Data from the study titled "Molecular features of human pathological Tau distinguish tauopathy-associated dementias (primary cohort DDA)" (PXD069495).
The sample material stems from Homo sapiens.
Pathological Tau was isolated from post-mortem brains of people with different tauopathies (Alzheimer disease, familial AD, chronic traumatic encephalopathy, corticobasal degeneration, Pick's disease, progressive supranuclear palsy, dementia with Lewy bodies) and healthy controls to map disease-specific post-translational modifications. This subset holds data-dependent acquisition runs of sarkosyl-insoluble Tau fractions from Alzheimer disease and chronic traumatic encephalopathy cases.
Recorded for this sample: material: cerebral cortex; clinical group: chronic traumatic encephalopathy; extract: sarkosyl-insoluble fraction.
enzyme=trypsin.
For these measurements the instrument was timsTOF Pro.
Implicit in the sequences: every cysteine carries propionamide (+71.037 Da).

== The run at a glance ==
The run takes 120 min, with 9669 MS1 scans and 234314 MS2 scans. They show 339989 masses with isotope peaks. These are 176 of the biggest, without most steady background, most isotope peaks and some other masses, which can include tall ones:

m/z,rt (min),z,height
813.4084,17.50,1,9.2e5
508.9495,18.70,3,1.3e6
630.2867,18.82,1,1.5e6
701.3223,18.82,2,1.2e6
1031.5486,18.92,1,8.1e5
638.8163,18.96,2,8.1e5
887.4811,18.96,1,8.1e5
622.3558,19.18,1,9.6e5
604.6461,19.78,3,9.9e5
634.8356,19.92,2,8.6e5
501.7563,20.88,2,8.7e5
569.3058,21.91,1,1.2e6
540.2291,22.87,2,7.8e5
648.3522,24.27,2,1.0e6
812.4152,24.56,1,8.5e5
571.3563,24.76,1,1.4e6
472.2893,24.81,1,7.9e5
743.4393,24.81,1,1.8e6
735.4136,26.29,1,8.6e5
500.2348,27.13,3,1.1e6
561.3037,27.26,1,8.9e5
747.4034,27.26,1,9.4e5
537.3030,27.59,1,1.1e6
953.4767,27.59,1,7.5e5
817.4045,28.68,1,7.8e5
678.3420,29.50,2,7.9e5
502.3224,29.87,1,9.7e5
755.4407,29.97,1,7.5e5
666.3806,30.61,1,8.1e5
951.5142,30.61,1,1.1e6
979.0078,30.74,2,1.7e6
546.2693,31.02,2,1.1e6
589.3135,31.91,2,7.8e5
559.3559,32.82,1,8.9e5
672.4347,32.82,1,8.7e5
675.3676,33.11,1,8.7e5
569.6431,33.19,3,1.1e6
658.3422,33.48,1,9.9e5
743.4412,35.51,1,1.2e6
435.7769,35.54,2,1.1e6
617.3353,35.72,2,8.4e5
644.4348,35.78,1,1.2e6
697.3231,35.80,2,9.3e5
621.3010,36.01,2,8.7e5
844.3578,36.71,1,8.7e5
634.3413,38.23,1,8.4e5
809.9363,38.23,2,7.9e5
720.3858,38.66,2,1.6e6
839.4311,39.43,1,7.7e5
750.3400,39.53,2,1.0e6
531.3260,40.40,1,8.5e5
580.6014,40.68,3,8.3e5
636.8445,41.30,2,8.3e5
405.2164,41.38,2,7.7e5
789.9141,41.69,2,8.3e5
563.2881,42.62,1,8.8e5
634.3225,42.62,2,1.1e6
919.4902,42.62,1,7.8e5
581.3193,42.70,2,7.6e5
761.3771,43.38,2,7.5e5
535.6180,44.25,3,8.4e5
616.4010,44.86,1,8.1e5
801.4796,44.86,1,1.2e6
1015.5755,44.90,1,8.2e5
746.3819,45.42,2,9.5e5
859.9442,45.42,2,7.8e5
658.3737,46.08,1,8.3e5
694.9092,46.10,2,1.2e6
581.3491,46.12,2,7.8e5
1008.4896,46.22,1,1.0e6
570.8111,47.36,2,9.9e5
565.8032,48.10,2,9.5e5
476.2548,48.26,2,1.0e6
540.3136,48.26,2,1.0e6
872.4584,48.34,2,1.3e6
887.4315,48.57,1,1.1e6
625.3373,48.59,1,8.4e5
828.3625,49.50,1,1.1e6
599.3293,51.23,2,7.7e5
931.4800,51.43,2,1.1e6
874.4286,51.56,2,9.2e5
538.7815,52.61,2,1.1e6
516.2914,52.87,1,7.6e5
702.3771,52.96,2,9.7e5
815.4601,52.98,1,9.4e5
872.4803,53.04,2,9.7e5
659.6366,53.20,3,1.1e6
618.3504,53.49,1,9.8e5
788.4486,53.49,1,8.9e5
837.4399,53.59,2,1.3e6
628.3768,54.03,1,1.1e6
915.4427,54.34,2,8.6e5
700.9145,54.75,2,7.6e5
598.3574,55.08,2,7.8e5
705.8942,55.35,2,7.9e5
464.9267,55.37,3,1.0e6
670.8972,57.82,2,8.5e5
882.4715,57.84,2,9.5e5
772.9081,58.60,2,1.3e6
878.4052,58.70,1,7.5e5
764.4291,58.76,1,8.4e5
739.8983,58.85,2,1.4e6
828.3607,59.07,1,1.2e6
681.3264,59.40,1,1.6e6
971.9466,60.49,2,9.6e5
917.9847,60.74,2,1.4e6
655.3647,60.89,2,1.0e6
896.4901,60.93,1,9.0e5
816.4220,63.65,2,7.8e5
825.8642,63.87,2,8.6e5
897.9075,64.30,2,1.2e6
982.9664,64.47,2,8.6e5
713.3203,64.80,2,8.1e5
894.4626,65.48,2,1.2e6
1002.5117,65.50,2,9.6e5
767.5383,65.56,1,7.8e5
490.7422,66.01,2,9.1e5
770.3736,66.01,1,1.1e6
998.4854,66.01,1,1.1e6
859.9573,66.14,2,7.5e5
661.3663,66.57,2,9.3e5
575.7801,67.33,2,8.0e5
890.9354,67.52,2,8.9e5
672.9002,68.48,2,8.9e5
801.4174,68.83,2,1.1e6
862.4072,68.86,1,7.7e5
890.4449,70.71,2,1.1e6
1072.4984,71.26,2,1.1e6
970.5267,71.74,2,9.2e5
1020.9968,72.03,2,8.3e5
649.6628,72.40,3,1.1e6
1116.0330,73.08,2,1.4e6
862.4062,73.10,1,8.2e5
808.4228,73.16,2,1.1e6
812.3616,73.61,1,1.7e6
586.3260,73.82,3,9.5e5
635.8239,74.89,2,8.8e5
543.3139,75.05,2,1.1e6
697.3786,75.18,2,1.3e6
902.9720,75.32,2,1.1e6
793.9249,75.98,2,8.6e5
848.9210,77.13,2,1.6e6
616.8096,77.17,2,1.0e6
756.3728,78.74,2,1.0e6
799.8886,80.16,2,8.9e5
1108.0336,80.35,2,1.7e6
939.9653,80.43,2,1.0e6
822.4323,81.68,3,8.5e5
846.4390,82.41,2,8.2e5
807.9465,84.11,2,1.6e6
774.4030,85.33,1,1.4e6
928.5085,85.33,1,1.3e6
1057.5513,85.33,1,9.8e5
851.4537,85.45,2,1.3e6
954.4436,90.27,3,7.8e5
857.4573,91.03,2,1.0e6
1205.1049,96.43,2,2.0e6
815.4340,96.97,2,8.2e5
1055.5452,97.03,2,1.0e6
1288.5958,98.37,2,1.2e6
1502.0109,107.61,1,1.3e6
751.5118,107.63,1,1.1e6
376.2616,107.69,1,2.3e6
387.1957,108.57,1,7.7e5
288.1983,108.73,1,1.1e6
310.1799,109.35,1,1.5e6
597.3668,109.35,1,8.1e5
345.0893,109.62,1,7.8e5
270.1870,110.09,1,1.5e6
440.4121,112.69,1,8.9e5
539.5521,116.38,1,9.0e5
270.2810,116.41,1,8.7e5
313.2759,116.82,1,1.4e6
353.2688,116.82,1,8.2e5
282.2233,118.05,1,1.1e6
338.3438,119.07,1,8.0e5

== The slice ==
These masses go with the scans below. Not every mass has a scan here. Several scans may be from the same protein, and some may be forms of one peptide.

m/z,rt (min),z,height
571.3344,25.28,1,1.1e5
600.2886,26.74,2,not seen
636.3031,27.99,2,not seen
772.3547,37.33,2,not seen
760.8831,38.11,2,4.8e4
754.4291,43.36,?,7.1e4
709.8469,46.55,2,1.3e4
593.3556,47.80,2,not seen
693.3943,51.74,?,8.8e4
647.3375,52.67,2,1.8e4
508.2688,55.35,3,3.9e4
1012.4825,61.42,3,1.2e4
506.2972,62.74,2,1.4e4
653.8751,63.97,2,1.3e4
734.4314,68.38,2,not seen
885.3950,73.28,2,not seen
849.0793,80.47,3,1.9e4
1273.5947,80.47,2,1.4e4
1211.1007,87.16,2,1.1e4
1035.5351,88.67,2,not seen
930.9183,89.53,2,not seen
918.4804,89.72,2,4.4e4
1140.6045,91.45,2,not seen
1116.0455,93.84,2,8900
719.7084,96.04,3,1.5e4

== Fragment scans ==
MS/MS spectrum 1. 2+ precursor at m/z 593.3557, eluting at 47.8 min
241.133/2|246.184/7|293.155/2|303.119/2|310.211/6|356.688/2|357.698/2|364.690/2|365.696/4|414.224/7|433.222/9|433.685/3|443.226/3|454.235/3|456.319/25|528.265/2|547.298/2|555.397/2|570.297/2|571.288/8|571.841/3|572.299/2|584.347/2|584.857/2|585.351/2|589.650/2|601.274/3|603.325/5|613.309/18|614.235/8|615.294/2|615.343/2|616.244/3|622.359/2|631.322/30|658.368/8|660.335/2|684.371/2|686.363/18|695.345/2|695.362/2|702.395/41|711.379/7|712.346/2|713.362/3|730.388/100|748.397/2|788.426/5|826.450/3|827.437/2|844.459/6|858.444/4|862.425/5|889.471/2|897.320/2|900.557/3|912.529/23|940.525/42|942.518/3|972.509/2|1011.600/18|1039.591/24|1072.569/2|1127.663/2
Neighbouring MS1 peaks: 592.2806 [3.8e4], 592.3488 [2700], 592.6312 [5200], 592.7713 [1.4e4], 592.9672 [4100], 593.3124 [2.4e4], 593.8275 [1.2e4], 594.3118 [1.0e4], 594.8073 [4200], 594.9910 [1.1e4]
Labelled peaks:
246.184: y2
456.319: y4
555.397: y5
900.557: y8
433.222: b3
631.322: b5
730.388: b6
365.696: b6²⁺
827.437: b7
414.224: b7²⁺
940.525: b8
1039.591: b9
1011.600: y9-H2O
613.309: b5-H2O
713.362: b6-NH3
356.688: b6-H2O²⁺
603.325: a5
702.395: a6
912.529: a8
584.347: prec-H2O²⁺
310.211: int(VPL)
Match: REFPTVPLVK - 99%
Source protein: UTP--glucose-1-phosphate uridylyltransferase (UGP2, Q16851)

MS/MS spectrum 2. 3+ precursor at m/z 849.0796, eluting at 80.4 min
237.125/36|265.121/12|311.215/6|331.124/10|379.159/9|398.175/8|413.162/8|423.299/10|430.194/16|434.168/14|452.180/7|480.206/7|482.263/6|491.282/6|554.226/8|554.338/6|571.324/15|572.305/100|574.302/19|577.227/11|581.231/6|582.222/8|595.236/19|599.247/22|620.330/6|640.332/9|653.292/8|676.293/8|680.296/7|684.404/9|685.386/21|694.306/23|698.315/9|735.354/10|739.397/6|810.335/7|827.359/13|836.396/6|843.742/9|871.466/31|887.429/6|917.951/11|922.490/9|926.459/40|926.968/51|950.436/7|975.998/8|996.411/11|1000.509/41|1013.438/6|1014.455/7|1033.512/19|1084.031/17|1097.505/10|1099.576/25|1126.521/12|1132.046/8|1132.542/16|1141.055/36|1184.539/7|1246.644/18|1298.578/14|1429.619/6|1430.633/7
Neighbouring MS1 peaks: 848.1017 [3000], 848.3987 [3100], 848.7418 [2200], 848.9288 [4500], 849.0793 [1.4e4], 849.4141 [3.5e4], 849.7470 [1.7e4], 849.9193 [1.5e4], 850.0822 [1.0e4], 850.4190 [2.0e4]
Labelled peaks:
491.282: y4
620.330: y5
735.354: y6
836.396: y7
950.436: y8
1097.505: y9
1184.539: y10
1298.578: y11
1429.619: y12
926.459: y16²⁺
975.998: y17²⁺
1033.512: y18²⁺
1084.031: y19²⁺
1141.055: y20²⁺
265.121: b2
379.159: b3
480.206: b4
595.236: b5
694.306: b6
917.951: y16-NH3²⁺
1132.046: y20-H2O²⁺
1132.542: y20-NH3²⁺
577.227: b5-H2O
676.293: b6-H2O
887.429: b8-NH3
1099.576: b10-NH3
237.125: a2
331.124: int(NTD)
430.194: int(NTDV)
554.338: int(PLVLM)
926.968: y16²⁺+i
1430.633: y12+i
Match: TYNTDVPLVLMNSFNTDEDTKK - 99%
Source protein: UTP--glucose-1-phosphate uridylyltransferase (UGP2, Q16851)

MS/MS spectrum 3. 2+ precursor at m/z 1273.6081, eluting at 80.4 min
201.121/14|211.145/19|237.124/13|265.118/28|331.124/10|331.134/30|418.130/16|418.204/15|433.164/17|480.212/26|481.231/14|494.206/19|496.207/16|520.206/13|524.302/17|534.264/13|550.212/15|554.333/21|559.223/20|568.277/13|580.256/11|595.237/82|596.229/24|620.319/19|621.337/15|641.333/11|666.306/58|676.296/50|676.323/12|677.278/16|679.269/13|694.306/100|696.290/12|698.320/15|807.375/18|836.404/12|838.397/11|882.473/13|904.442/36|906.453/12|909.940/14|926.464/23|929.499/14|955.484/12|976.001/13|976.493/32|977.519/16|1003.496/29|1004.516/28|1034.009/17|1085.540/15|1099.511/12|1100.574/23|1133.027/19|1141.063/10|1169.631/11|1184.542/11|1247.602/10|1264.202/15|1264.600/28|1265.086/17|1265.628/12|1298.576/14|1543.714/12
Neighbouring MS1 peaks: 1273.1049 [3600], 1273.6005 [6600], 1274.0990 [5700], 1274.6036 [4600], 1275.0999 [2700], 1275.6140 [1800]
Labelled peaks:
620.319: y5
836.404: y7
1184.542: y10
1298.576: y11
926.464: y16²⁺
976.001: y17²⁺
1141.063: y20²⁺
265.118: b2
480.212: b4
595.237: b5
694.306: b6
904.442: b8
1003.496: b9
676.296: b6-H2O
677.278: b6-NH3
237.124: a2
666.306: a6
1264.600: prec-NH3²⁺
331.124: int(NTD)
Match: TYNTDVPLVLMNSFNTDEDTKK picked at isotope +1 - 85%
Source protein: UTP--glucose-1-phosphate uridylyltransferase (UGP2, Q16851)

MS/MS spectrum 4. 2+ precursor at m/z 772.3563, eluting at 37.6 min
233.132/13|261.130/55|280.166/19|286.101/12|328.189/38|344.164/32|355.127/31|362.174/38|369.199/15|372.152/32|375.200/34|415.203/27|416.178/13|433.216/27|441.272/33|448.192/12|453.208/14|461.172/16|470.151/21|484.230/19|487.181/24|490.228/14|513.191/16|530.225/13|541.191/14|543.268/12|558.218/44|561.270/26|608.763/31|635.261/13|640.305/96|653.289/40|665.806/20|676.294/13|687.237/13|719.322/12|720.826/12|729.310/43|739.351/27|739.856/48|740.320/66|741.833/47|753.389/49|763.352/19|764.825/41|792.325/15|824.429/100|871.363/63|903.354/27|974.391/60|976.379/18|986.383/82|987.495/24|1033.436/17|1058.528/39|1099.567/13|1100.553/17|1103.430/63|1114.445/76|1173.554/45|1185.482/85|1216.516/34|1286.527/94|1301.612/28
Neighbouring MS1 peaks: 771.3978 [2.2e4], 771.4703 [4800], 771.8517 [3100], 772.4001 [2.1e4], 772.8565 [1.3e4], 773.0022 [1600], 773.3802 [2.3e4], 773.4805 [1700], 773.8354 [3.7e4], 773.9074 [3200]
Labelled peaks:
369.199: y3
484.230: y4
729.310: y6
903.354: y7
974.391: y8
1103.430: y9
1216.516: y10
608.763: y10²⁺
328.189: b3
441.272: b4
676.294: b12-H2O²⁺
763.352: prec-H2O²⁺
Match: DVLLEACCADGHR - 99%
Source protein: Fibulin-1 (FBLN1, P23142)

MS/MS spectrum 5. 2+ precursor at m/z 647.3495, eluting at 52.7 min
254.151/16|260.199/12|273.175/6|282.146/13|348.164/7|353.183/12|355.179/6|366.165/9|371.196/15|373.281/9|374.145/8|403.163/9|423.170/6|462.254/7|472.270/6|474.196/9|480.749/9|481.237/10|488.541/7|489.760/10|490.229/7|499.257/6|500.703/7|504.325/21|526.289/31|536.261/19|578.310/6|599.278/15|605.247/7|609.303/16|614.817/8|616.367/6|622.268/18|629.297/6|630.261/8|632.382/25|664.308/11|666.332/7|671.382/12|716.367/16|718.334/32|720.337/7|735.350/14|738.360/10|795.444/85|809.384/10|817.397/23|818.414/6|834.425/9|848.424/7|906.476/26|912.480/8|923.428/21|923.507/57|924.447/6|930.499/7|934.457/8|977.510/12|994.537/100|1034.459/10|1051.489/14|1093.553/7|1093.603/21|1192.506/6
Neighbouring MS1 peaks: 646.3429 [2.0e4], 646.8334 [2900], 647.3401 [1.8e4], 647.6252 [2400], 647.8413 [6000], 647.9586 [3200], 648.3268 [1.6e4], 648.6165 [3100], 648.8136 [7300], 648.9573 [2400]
Labelled peaks:
260.199: y2
373.281: y3
504.325: y4
632.382: y5
795.444: y6
923.507: y7
462.254: y7²⁺
994.537: y8
1093.603: y9
371.196: b4
499.257: b5
906.476: y7-NH3
977.510: y8-NH3
282.146: b3-H2O
353.183: b4-H2O
481.237: b5-H2O
423.170: int(YQM)
Match: EAVAQYQMIIK - 99%
Source protein: Superkiller complex protein 3 (SKIC3, Q6PGP7)
Apparently also in the isolation window: TTYLVLDEADR, charge 2, m/z 648.33; its peaks: b3 366.165, y4 490.229, y6 718.334, y9 1093.553

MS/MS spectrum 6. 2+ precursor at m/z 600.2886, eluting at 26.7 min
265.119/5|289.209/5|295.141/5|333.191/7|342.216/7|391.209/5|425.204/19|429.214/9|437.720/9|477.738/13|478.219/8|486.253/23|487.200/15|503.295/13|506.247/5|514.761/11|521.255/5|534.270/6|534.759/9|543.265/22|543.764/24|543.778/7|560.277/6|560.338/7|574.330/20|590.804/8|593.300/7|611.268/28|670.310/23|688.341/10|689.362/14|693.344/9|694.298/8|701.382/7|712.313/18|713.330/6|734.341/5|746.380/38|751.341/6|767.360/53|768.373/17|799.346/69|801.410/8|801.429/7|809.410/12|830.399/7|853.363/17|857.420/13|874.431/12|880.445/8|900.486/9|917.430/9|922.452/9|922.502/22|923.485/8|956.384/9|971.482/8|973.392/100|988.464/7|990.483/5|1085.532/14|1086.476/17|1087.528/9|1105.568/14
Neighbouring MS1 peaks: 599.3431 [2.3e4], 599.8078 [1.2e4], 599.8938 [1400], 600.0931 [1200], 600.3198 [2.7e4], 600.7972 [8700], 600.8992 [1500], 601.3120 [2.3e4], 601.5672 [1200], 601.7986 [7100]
Labelled peaks:
425.204: y3
611.268: y5
712.313: y6
799.346: y7
973.392: y8
487.200: y8²⁺
1086.476: y9
694.298: y6-H2O
Match: LLCSTGEYDK - 99%
Source protein: Superkiller complex protein 3 (SKIC3, Q6PGP7)

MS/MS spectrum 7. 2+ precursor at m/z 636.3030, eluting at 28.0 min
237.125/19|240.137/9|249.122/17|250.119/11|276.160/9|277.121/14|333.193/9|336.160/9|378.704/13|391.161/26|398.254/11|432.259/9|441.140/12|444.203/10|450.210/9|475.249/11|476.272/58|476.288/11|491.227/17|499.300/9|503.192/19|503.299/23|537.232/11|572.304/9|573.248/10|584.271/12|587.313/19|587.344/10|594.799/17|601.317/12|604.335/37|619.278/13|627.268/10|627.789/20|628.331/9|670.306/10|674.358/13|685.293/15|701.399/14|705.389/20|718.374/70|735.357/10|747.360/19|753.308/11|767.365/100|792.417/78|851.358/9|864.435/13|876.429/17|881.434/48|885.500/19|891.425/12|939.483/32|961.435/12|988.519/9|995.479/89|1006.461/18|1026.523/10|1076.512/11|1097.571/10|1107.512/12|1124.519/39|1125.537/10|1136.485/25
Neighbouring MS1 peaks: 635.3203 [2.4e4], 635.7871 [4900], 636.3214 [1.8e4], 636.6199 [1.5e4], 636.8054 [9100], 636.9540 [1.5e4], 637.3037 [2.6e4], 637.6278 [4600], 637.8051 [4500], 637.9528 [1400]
Labelled peaks:
276.160: y2
476.272: y4
604.335: y5
718.374: y6
881.434: y7
995.479: y8
1124.519: y9
277.121: b2
391.161: b3
587.313: y5-NH3
1107.512: y9-NH3
249.122: a2
627.789: prec-NH3²⁺
Match: FENYNQSLEK - 99%
Source protein: Superkiller complex protein 3 (SKIC3, Q6PGP7)

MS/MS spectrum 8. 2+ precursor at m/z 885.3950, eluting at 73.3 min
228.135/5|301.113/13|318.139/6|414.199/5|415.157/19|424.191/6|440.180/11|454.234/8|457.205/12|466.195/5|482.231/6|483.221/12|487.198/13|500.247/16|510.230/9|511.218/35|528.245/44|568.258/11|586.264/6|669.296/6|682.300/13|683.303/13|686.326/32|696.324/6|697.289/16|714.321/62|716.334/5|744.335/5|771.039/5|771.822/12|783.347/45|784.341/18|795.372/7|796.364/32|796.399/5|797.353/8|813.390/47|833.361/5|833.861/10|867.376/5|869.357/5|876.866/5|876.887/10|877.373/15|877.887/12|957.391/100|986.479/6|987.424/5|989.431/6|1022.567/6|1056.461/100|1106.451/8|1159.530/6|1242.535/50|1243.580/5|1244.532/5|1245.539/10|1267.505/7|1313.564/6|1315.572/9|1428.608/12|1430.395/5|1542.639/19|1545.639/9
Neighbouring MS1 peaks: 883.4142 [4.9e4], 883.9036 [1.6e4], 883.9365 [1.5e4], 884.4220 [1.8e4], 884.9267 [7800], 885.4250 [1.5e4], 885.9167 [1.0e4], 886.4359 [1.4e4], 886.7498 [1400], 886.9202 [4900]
Labelled peaks:
568.258: y4
682.300: y5
783.347: y6
957.391: y7
1056.461: y8
1242.535: y9
1313.564: y10
1428.608: y11
1542.639: y12
771.822: y12²⁺
228.135: b2
457.205: b4
528.245: b5
714.321: b6
813.390: b7
987.424: b8
440.180: b4-NH3
510.230: b5-H2O
511.218: b5-NH3
697.289: b6-NH3
795.372: b7-H2O
796.364: b7-NH3
500.247: a5
686.326: a6
876.887: prec-NH3²⁺
301.113: int(NDA)
414.199: int(INDA)
Match: NINDAWVCTNDMFR - 99%
Source protein: Nuclear transport factor 2 (NUTF2, P61970)

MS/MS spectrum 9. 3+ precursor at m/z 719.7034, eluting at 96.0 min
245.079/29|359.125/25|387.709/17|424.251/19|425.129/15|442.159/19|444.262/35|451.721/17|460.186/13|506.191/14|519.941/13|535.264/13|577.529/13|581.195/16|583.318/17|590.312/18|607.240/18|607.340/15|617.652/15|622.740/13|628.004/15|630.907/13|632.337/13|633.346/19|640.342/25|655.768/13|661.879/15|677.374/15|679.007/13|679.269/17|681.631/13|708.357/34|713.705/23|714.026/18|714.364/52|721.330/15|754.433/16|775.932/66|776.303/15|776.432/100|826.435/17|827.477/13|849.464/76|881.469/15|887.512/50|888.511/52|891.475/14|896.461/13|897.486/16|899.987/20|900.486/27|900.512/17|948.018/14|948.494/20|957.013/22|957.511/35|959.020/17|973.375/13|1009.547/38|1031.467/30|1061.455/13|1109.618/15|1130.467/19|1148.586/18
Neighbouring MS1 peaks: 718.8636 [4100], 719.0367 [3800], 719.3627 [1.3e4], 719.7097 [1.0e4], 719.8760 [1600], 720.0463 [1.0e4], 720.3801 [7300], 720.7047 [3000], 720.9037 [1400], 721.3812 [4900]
Labelled peaks:
640.342: y5
881.469: y7
1009.547: y8
661.879: y11²⁺
775.932: y13²⁺
849.464: y14²⁺
899.987: y15²⁺
957.013: y16²⁺
245.079: b2
359.125: b3
607.240: b5
891.475: y15-NH3²⁺
948.018: y16-H2O²⁺
948.494: y16-NH3²⁺
442.159: b4-H2O
1031.467: b9-H2O
713.705: prec-H2O³⁺
714.026: prec-NH3³⁺
776.432: y13²⁺+i
900.486: y15²⁺+i
957.511: y16²⁺+i
Match: N(deam)ENTFLDLTVQQIEHLNK - 85%; or NEN(deam)TFLDLTVQQIEHLNK - 5%
The fragments leave the site open.
Source protein: UTP--glucose-1-phosphate uridylyltransferase (UGP2, Q16851)

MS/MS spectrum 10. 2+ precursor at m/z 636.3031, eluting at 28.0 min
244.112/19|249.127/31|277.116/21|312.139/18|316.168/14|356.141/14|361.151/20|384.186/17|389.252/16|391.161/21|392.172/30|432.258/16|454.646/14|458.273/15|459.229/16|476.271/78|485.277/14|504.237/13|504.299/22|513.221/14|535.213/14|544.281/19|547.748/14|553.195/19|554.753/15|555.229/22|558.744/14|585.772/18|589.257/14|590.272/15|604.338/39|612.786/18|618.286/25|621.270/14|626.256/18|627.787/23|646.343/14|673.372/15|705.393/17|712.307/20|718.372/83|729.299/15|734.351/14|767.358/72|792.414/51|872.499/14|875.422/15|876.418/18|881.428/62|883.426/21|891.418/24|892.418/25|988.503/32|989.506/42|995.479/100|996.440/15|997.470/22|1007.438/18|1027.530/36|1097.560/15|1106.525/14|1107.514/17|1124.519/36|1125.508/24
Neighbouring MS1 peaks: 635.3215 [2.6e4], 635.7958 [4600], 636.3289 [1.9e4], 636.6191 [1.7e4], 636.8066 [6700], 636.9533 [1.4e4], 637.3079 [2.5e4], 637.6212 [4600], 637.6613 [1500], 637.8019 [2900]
Same precursor as scan 7 and at about the same time. Shared peaks include scan 7's b2, b3, y4, y6, y7, y8 and y9.
Labelled peaks:
476.271: y4
718.372: y6
881.428: y7
995.479: y8
1124.519: y9
277.116: b2
391.161: b3
996.440: b8
627.787: prec-NH3²⁺
Match: FENYNQSLEK - 99%
Source protein: Superkiller complex protein 3 (SKIC3, Q6PGP7)

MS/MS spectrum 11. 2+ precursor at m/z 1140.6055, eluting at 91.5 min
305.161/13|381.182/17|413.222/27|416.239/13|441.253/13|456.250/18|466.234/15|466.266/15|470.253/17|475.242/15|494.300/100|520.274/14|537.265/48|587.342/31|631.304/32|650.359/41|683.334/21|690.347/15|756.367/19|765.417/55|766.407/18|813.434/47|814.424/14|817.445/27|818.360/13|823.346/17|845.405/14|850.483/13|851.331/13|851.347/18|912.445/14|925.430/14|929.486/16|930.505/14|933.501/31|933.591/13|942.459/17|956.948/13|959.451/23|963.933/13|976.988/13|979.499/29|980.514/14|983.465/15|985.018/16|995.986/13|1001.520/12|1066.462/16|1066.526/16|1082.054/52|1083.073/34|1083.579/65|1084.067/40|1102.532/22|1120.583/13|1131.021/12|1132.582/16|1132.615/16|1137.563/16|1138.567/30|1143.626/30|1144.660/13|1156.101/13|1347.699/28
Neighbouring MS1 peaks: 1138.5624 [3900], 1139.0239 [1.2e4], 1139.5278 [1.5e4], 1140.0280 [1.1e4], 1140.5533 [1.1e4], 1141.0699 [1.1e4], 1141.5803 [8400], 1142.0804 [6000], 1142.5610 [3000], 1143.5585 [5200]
Labelled peaks:
494.300: y5
765.417: y8
933.501: y10
1143.626: y12
1083.579: y22²⁺
979.499: b9
1066.526: b10
1137.563: b11
1347.699: b13
1083.073: b22²⁺
537.265: int(PAPSSP)
Match: NPLFDHAALSAPLPAPSSPPALP - 90%
Source protein: Neural proliferation differentiation and control protein 1 (NPDC1, Q9NQX5)

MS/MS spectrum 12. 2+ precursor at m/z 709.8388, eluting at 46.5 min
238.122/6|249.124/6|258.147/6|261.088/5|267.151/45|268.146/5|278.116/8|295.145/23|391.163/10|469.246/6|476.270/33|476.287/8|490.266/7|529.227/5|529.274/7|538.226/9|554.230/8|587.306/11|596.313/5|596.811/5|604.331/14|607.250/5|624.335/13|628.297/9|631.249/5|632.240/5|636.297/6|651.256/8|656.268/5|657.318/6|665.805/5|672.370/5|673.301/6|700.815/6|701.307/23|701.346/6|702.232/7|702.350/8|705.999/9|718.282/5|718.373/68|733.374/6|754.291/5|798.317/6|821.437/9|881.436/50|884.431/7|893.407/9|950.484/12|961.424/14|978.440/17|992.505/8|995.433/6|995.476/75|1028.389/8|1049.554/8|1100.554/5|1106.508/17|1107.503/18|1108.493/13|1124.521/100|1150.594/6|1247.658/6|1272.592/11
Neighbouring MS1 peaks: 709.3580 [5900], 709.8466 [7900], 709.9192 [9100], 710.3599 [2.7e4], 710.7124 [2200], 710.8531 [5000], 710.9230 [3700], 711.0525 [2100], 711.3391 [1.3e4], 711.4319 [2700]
Against scan 10, this peptide measures about 147.07 Da heavier. Shared peaks include that scan's y4, y6, y7, y8 and y9. Moved by the same mass: that scan's b3 to 538.226 (b4 here).
Labelled peaks:
476.270: y4
604.331: y5
718.373: y6
881.436: y7
995.476: y8
1124.521: y9
636.297: y10²⁺
295.145: b2
538.226: b4
258.147: y2-H2O
587.306: y5-NH3
701.346: y6-NH3
978.440: y8-NH3
1106.508: y9-H2O
1107.503: y9-NH3
798.317: b6-NH3
267.151: a2
391.163: int(FEN)
Match: FFENYNQSLEK - 99%
Source protein: Superkiller complex protein 3 (SKIC3, Q6PGP7)

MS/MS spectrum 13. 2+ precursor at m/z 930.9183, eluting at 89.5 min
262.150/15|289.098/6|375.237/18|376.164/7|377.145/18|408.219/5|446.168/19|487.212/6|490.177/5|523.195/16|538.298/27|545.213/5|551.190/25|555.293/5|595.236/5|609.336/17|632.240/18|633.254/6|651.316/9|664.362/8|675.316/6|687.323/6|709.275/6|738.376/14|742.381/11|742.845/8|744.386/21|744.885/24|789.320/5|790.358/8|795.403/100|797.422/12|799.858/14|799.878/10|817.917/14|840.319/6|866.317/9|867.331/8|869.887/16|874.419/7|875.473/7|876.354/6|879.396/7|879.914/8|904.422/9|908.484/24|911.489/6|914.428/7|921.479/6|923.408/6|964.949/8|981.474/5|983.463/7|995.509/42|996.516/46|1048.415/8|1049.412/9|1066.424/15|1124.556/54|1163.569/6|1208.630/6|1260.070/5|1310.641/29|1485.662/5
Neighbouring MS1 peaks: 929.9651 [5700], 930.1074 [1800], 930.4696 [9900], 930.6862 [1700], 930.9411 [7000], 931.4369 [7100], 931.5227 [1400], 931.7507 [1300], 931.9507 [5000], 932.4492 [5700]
Labelled peaks:
262.150: y2
375.237: y3
538.298: y4
609.336: y5
738.376: y6
795.403: y7
908.484: y8
995.509: y9
1124.556: y10
1310.641: y11
742.845: y12²⁺
799.858: y13²⁺
377.145: b3
551.190: b4
866.317: b6
1066.424: b8
1048.415: b8-H2O
1049.412: b8-NH3
523.195: a4
289.098: int(NC)
490.177: int(CWE)
996.516: y9+i
Match: DFNCWESLGEAYLSR - 99%
Source protein: Superkiller complex protein 3 (SKIC3, Q6PGP7)

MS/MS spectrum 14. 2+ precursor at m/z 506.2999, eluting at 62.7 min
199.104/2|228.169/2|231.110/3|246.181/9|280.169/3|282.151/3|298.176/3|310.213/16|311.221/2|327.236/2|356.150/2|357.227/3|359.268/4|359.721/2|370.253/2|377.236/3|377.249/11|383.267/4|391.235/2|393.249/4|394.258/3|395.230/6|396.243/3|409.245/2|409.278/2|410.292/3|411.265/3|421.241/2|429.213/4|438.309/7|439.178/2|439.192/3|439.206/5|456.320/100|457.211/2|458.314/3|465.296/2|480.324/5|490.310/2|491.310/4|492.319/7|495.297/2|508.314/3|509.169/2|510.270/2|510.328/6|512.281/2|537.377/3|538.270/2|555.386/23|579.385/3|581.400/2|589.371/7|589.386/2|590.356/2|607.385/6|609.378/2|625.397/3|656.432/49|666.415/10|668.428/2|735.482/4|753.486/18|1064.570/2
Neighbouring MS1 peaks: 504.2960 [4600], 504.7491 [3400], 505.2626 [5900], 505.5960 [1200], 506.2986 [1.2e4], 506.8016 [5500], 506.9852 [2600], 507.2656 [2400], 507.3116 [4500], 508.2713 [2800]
Against scan 1, this peptide measures about 174.11 Da lighter. Shared peaks include that scan's y2, y4 and y5. Moved by the same mass: scan 1's b5 to 457.211 (b4 here).
Labelled peaks:
246.181: y2
359.268: y3
456.320: y4
555.386: y5
656.432: y6
753.486: y7
377.249: y7²⁺
457.211: b4
228.169: y2-H2O
438.309: y4-H2O
735.482: y7-H2O
439.192: b4-H2O
538.270: b5-H2O
231.110: a2
429.213: a4
298.176: int(PTV)
310.213: int(VPL)
395.230: int(PTVP)
409.278: int(VPLV)
508.314: int(PTVPL)
607.385: int(PTVPLV)
Match: (pyro)-EFPTVPLVK - 75%
Source protein: UTP--glucose-1-phosphate uridylyltransferase (UGP2, Q16851), if the peptide is right

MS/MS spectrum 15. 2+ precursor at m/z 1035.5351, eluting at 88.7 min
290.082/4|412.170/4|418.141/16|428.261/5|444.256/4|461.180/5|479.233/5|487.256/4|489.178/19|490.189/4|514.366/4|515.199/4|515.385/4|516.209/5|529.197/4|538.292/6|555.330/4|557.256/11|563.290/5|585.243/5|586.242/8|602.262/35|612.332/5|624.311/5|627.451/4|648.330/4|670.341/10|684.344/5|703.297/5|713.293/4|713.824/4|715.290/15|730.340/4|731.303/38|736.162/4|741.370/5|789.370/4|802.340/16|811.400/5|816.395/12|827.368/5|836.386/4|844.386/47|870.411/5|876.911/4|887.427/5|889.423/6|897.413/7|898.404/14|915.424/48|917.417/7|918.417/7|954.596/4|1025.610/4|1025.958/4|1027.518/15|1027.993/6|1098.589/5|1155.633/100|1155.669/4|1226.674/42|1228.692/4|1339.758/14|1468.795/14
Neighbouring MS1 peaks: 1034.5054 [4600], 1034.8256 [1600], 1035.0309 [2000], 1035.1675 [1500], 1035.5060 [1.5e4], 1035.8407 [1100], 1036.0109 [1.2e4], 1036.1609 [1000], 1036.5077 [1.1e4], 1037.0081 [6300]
Labelled peaks:
514.366: y4
627.451: y5
1155.633: y10
1226.674: y11
1339.758: y12
1468.795: y13
290.082: b2
418.141: b3
489.178: b4
602.262: b5
731.303: b6
844.386: b7
915.424: b8
585.243: b5-NH3
713.293: b6-H2O
827.368: b7-NH3
897.413: b8-H2O
898.404: b8-NH3
461.180: a4
816.395: a7
887.427: a8
Match: CDQALELAPDDNSLLLLR - 99%
Source protein: LON peptidase N-terminal domain and RING finger protein 2 (LONRF2, Q1L5Z9)

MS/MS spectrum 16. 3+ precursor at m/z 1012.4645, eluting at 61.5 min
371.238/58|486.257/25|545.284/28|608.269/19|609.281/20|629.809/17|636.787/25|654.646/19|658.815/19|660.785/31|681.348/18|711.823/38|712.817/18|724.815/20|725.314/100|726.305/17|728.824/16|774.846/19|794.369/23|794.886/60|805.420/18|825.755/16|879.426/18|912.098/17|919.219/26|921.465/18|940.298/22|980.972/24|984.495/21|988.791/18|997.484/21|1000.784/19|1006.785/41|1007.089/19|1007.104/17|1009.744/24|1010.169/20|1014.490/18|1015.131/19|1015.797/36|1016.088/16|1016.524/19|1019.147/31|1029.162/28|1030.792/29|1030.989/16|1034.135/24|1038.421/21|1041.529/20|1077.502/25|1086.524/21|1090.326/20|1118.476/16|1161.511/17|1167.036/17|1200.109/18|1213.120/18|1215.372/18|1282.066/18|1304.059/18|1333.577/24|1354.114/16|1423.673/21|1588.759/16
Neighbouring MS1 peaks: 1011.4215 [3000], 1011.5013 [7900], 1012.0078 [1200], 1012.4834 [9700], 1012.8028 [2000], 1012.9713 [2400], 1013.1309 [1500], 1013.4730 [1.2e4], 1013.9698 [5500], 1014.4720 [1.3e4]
Labelled peaks:
371.238: y3
545.284: y4
486.257: y8²⁺
1086.524: y9
794.369: y13²⁺
660.785: b12²⁺
724.815: b13²⁺
1006.785: prec-NH3³⁺
Match: CPPGAHACGPCLQPFQEDQQGLCVPR - 60%
Source protein: Neural proliferation differentiation and control protein 1 (NPDC1, Q9NQX5), if the peptide is right

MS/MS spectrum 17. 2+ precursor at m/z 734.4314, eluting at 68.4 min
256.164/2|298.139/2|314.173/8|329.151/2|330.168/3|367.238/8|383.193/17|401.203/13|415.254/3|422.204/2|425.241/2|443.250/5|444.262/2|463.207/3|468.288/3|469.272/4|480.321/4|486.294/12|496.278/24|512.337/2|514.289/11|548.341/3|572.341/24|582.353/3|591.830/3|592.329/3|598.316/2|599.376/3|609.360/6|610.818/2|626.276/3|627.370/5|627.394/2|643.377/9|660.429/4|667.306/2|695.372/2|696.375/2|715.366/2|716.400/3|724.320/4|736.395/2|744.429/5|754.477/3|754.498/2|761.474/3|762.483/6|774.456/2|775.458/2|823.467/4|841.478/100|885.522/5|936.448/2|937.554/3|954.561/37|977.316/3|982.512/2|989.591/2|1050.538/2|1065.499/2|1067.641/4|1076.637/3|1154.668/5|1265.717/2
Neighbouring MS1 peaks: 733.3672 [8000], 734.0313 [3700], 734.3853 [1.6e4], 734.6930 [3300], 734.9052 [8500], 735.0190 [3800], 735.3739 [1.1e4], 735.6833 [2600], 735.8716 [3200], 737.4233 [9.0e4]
Labelled peaks:
572.341: y6
643.377: y7
744.429: y8
841.478: y9
954.561: y10
1067.641: y11
1154.668: y12
314.173: b3
401.203: b4
514.289: b5
627.370: b6
823.467: y9-H2O
469.272: y10-NH3²⁺
1265.717: y13-H2O
383.193: b4-H2O
496.278: b5-H2O
609.360: b6-H2O
486.294: a5
599.376: a6
330.168: int(LES)
443.250: int(LESI)
Match: ALESILPTAPSAGLK - 99%
Source protein: LON peptidase N-terminal domain and RING finger protein 2 (LONRF2, Q1L5Z9)

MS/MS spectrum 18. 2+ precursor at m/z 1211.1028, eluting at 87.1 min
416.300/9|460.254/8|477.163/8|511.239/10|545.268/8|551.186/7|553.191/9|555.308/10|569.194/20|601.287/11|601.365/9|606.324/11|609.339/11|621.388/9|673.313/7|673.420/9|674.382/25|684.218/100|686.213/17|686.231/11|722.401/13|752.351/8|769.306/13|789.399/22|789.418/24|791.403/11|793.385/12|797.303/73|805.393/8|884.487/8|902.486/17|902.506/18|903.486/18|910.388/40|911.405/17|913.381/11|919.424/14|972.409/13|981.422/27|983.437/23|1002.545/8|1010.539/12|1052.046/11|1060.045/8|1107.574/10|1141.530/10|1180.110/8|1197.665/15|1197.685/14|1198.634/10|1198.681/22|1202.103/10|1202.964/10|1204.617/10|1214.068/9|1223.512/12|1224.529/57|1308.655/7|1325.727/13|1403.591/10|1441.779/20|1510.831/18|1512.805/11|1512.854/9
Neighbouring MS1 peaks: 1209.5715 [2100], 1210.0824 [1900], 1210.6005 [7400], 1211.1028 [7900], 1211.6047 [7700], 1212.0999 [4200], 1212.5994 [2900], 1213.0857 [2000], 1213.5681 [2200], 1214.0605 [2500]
Labelled peaks:
674.382: y7
789.418: y8
902.486: y9
1197.685: y12
1325.727: y13
1510.831: y15
1224.529: b10
884.487: y9-H2O
1107.574: y21-NH3²⁺
1403.591: b12-NH3
1202.103: prec-H2O²⁺
903.486: y9+i
Match: (carb)-M(ox)ESYDIIANQPVVIDNGSGVIK - 30%
Source protein: Beta-centractin (ACTR1B, P42025), if the peptide is right

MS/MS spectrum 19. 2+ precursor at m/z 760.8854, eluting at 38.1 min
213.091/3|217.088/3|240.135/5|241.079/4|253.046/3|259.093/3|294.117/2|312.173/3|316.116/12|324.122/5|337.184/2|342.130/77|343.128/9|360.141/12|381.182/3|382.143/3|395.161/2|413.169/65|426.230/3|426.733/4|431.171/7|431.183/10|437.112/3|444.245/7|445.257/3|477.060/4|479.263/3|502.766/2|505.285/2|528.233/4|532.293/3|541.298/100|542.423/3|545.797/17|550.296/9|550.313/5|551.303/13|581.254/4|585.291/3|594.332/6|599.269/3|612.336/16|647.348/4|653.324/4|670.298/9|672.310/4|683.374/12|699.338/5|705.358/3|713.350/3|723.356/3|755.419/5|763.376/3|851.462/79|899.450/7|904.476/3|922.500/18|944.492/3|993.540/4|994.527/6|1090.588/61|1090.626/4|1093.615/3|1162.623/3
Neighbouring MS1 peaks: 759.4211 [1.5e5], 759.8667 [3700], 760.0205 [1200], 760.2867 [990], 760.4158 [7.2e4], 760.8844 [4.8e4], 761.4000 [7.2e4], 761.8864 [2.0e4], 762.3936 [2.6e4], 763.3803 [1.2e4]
Labelled peaks:
444.245: y4
541.298: y5
612.336: y6
683.374: y7
851.462: y9
426.230: y9²⁺
922.500: y10
993.540: y11
1090.588: y12
545.797: y12²⁺
259.093: b2
360.141: b3
431.183: b4
528.233: b5
599.269: b6
670.298: b7
594.332: y6-H2O
241.079: b2-H2O
342.130: b3-H2O
413.169: b4-H2O
581.254: b6-H2O
240.135: int(APA)
479.263: int(PAAPAA)
Match: (ac)-SETAPAAPAAAPPAEK - 98%
Source protein: Histone H1.2 (H1-2, P16403)

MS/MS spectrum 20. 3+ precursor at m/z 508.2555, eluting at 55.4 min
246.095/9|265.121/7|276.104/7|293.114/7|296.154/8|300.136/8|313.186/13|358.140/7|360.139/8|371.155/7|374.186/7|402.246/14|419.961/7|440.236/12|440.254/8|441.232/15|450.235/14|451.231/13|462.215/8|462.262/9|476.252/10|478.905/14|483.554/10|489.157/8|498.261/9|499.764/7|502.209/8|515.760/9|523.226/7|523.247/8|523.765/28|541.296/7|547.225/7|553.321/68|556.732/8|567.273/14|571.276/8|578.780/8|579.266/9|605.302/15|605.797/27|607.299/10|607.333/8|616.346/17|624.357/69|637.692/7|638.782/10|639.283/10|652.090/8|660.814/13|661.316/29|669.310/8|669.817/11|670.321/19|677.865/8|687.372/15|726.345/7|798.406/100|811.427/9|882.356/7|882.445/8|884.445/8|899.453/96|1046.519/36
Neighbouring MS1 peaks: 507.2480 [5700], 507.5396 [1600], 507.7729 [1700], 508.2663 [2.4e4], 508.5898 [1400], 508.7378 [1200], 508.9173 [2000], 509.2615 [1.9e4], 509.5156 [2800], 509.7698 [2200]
Labelled peaks:
440.236: y3
553.321: y4
624.357: y5
798.406: y6
899.453: y7
450.235: y7²⁺
1046.519: y8
523.765: y8²⁺
605.302: y9²⁺
669.817: y10²⁺
607.333: y5-NH3
660.814: y10-H2O²⁺
265.121: int(EY-CO)
276.104: int(TC)
293.114: int(EY)
313.186: int(ALQ)
Match: ALEYFTCALQHR - 99%
Source protein: Superkiller complex protein 3 (SKIC3, Q6PGP7)

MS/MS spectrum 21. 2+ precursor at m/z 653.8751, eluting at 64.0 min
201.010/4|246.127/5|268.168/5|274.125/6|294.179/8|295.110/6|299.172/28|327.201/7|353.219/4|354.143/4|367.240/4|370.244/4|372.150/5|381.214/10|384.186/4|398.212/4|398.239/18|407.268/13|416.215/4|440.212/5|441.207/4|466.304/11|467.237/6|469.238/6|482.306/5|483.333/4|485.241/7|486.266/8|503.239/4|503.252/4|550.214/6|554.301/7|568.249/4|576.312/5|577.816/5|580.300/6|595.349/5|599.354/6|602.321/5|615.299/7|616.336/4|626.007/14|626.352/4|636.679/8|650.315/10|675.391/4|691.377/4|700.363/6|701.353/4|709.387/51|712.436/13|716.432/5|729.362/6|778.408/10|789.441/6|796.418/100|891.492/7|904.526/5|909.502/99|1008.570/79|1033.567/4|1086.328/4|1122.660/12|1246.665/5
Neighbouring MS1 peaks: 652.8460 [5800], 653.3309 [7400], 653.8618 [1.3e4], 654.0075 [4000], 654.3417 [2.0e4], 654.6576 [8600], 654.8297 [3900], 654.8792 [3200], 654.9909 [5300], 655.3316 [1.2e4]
Labelled peaks:
294.179: y2
407.268: y3
595.349: y5
709.387: y7
796.418: y8
909.502: y9
1008.570: y10
299.172: b3
398.239: b4
691.377: y7-H2O
778.408: y8-H2O
891.492: y9-H2O
381.214: b4-NH3
370.244: a4
327.201: int(NIV)
Match: ANIVLSGGSTLFK - 99%
Source protein: Beta-centractin (ACTR1B, P42025)

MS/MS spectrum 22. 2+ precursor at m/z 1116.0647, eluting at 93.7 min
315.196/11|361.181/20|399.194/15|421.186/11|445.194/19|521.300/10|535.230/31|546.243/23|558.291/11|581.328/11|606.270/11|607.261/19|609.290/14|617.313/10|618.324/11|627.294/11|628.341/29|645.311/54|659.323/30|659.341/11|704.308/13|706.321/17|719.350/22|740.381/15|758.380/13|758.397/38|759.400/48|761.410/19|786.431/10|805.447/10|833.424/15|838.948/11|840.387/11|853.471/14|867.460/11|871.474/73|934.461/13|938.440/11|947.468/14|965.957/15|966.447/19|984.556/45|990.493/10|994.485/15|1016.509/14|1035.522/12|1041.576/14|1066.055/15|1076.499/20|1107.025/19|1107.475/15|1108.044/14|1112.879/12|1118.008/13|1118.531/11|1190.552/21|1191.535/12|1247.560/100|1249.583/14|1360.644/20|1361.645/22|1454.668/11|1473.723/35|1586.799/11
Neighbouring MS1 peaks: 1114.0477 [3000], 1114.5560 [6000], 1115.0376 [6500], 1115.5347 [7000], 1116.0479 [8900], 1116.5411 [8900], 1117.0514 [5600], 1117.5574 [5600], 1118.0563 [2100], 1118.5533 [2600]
Labelled peaks:
361.181: y3
535.230: y4
606.270: y5
719.350: y6
947.468: y8
1076.499: y9
1190.552: y10
1247.560: y11
1360.644: y12
1473.723: y13
1586.799: y14
645.311: b6
758.397: b7
871.474: b8
984.556: b9
1041.576: b10
399.194: b4-H2O
627.294: b6-H2O
740.381: b7-H2O
853.471: b8-H2O
617.313: a6
445.194: int(SEDL)
1361.645: y12+i
Match: VTSEDLILIGNELDLACGER - 99%
Source protein: Large ribosomal subunit protein bL21m (MRPL21, Q7Z2W9)

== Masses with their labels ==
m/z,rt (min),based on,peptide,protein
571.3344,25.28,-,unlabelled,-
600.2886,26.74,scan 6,LLCSTGEYDK,SKIC3
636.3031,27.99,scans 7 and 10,FENYNQSLEK,SKIC3
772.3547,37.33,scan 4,DVLLEACCADGHR,FBLN1
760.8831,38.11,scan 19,(ac)-SETAPAAPAAAPPAEK,H1-2
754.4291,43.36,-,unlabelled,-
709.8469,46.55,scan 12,FFENYNQSLEK,SKIC3
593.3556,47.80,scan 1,REFPTVPLVK,UGP2
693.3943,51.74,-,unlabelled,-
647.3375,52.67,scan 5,EAVAQYQMIIK,SKIC3
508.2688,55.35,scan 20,ALEYFTCALQHR,SKIC3
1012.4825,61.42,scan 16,CPPGAHACGPCLQPFQEDQQGLCVPR (uncertain),"NPDC1, if the peptide is right"
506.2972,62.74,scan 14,(pyro)-EFPTVPLVK (uncertain),"UGP2, if the peptide is right"
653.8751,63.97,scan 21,ANIVLSGGSTLFK,ACTR1B
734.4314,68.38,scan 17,ALESILPTAPSAGLK,LONRF2
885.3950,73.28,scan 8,NINDAWVCTNDMFR,NUTF2
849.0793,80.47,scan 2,TYNTDVPLVLMNSFNTDEDTKK,UGP2
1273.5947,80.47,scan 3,TYNTDVPLVLMNSFNTDEDTKK picked at isotope +1,UGP2
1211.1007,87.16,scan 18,(carb)-M(ox)ESYDIIANQPVVIDNGSGVIK (only a guess),"ACTR1B, if the peptide is right"
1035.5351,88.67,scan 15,CDQALELAPDDNSLLLLR,LONRF2
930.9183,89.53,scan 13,DFNCWESLGEAYLSR,SKIC3
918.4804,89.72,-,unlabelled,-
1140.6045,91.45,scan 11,NPLFDHAALSAPLPAPSSPPALP,NPDC1
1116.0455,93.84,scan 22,VTSEDLILIGNELDLACGER,MRPL21
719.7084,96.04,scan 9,N(deam)ENTFLDLTVQQIEHLNK (site uncertain),UGP2

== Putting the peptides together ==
- Scans 1, 2, 3 and 9: 3 peptides of UTP--glucose-1-phosphate uridylyltransferase (UGP2, Q16851). These scans cover residues 134-173 and 422-431 of its 508 residues. Scan 14 may belong here too.
- Scans 5, 6, 7, 10, 12, 13 and 20: 6 peptides of Superkiller complex protein 3 (SKIC3, Q6PGP7). These scans cover residues 597-611, 650-660, 699-710, 1029-1038 and 1316-1326 of its 1564 residues.
- Scans 15 and 17: 2 peptides of LON peptidase N-terminal domain and RING finger protein 2 (LONRF2, Q1L5Z9). These scans cover residues 220-237 and 386-400 of its 754 residues.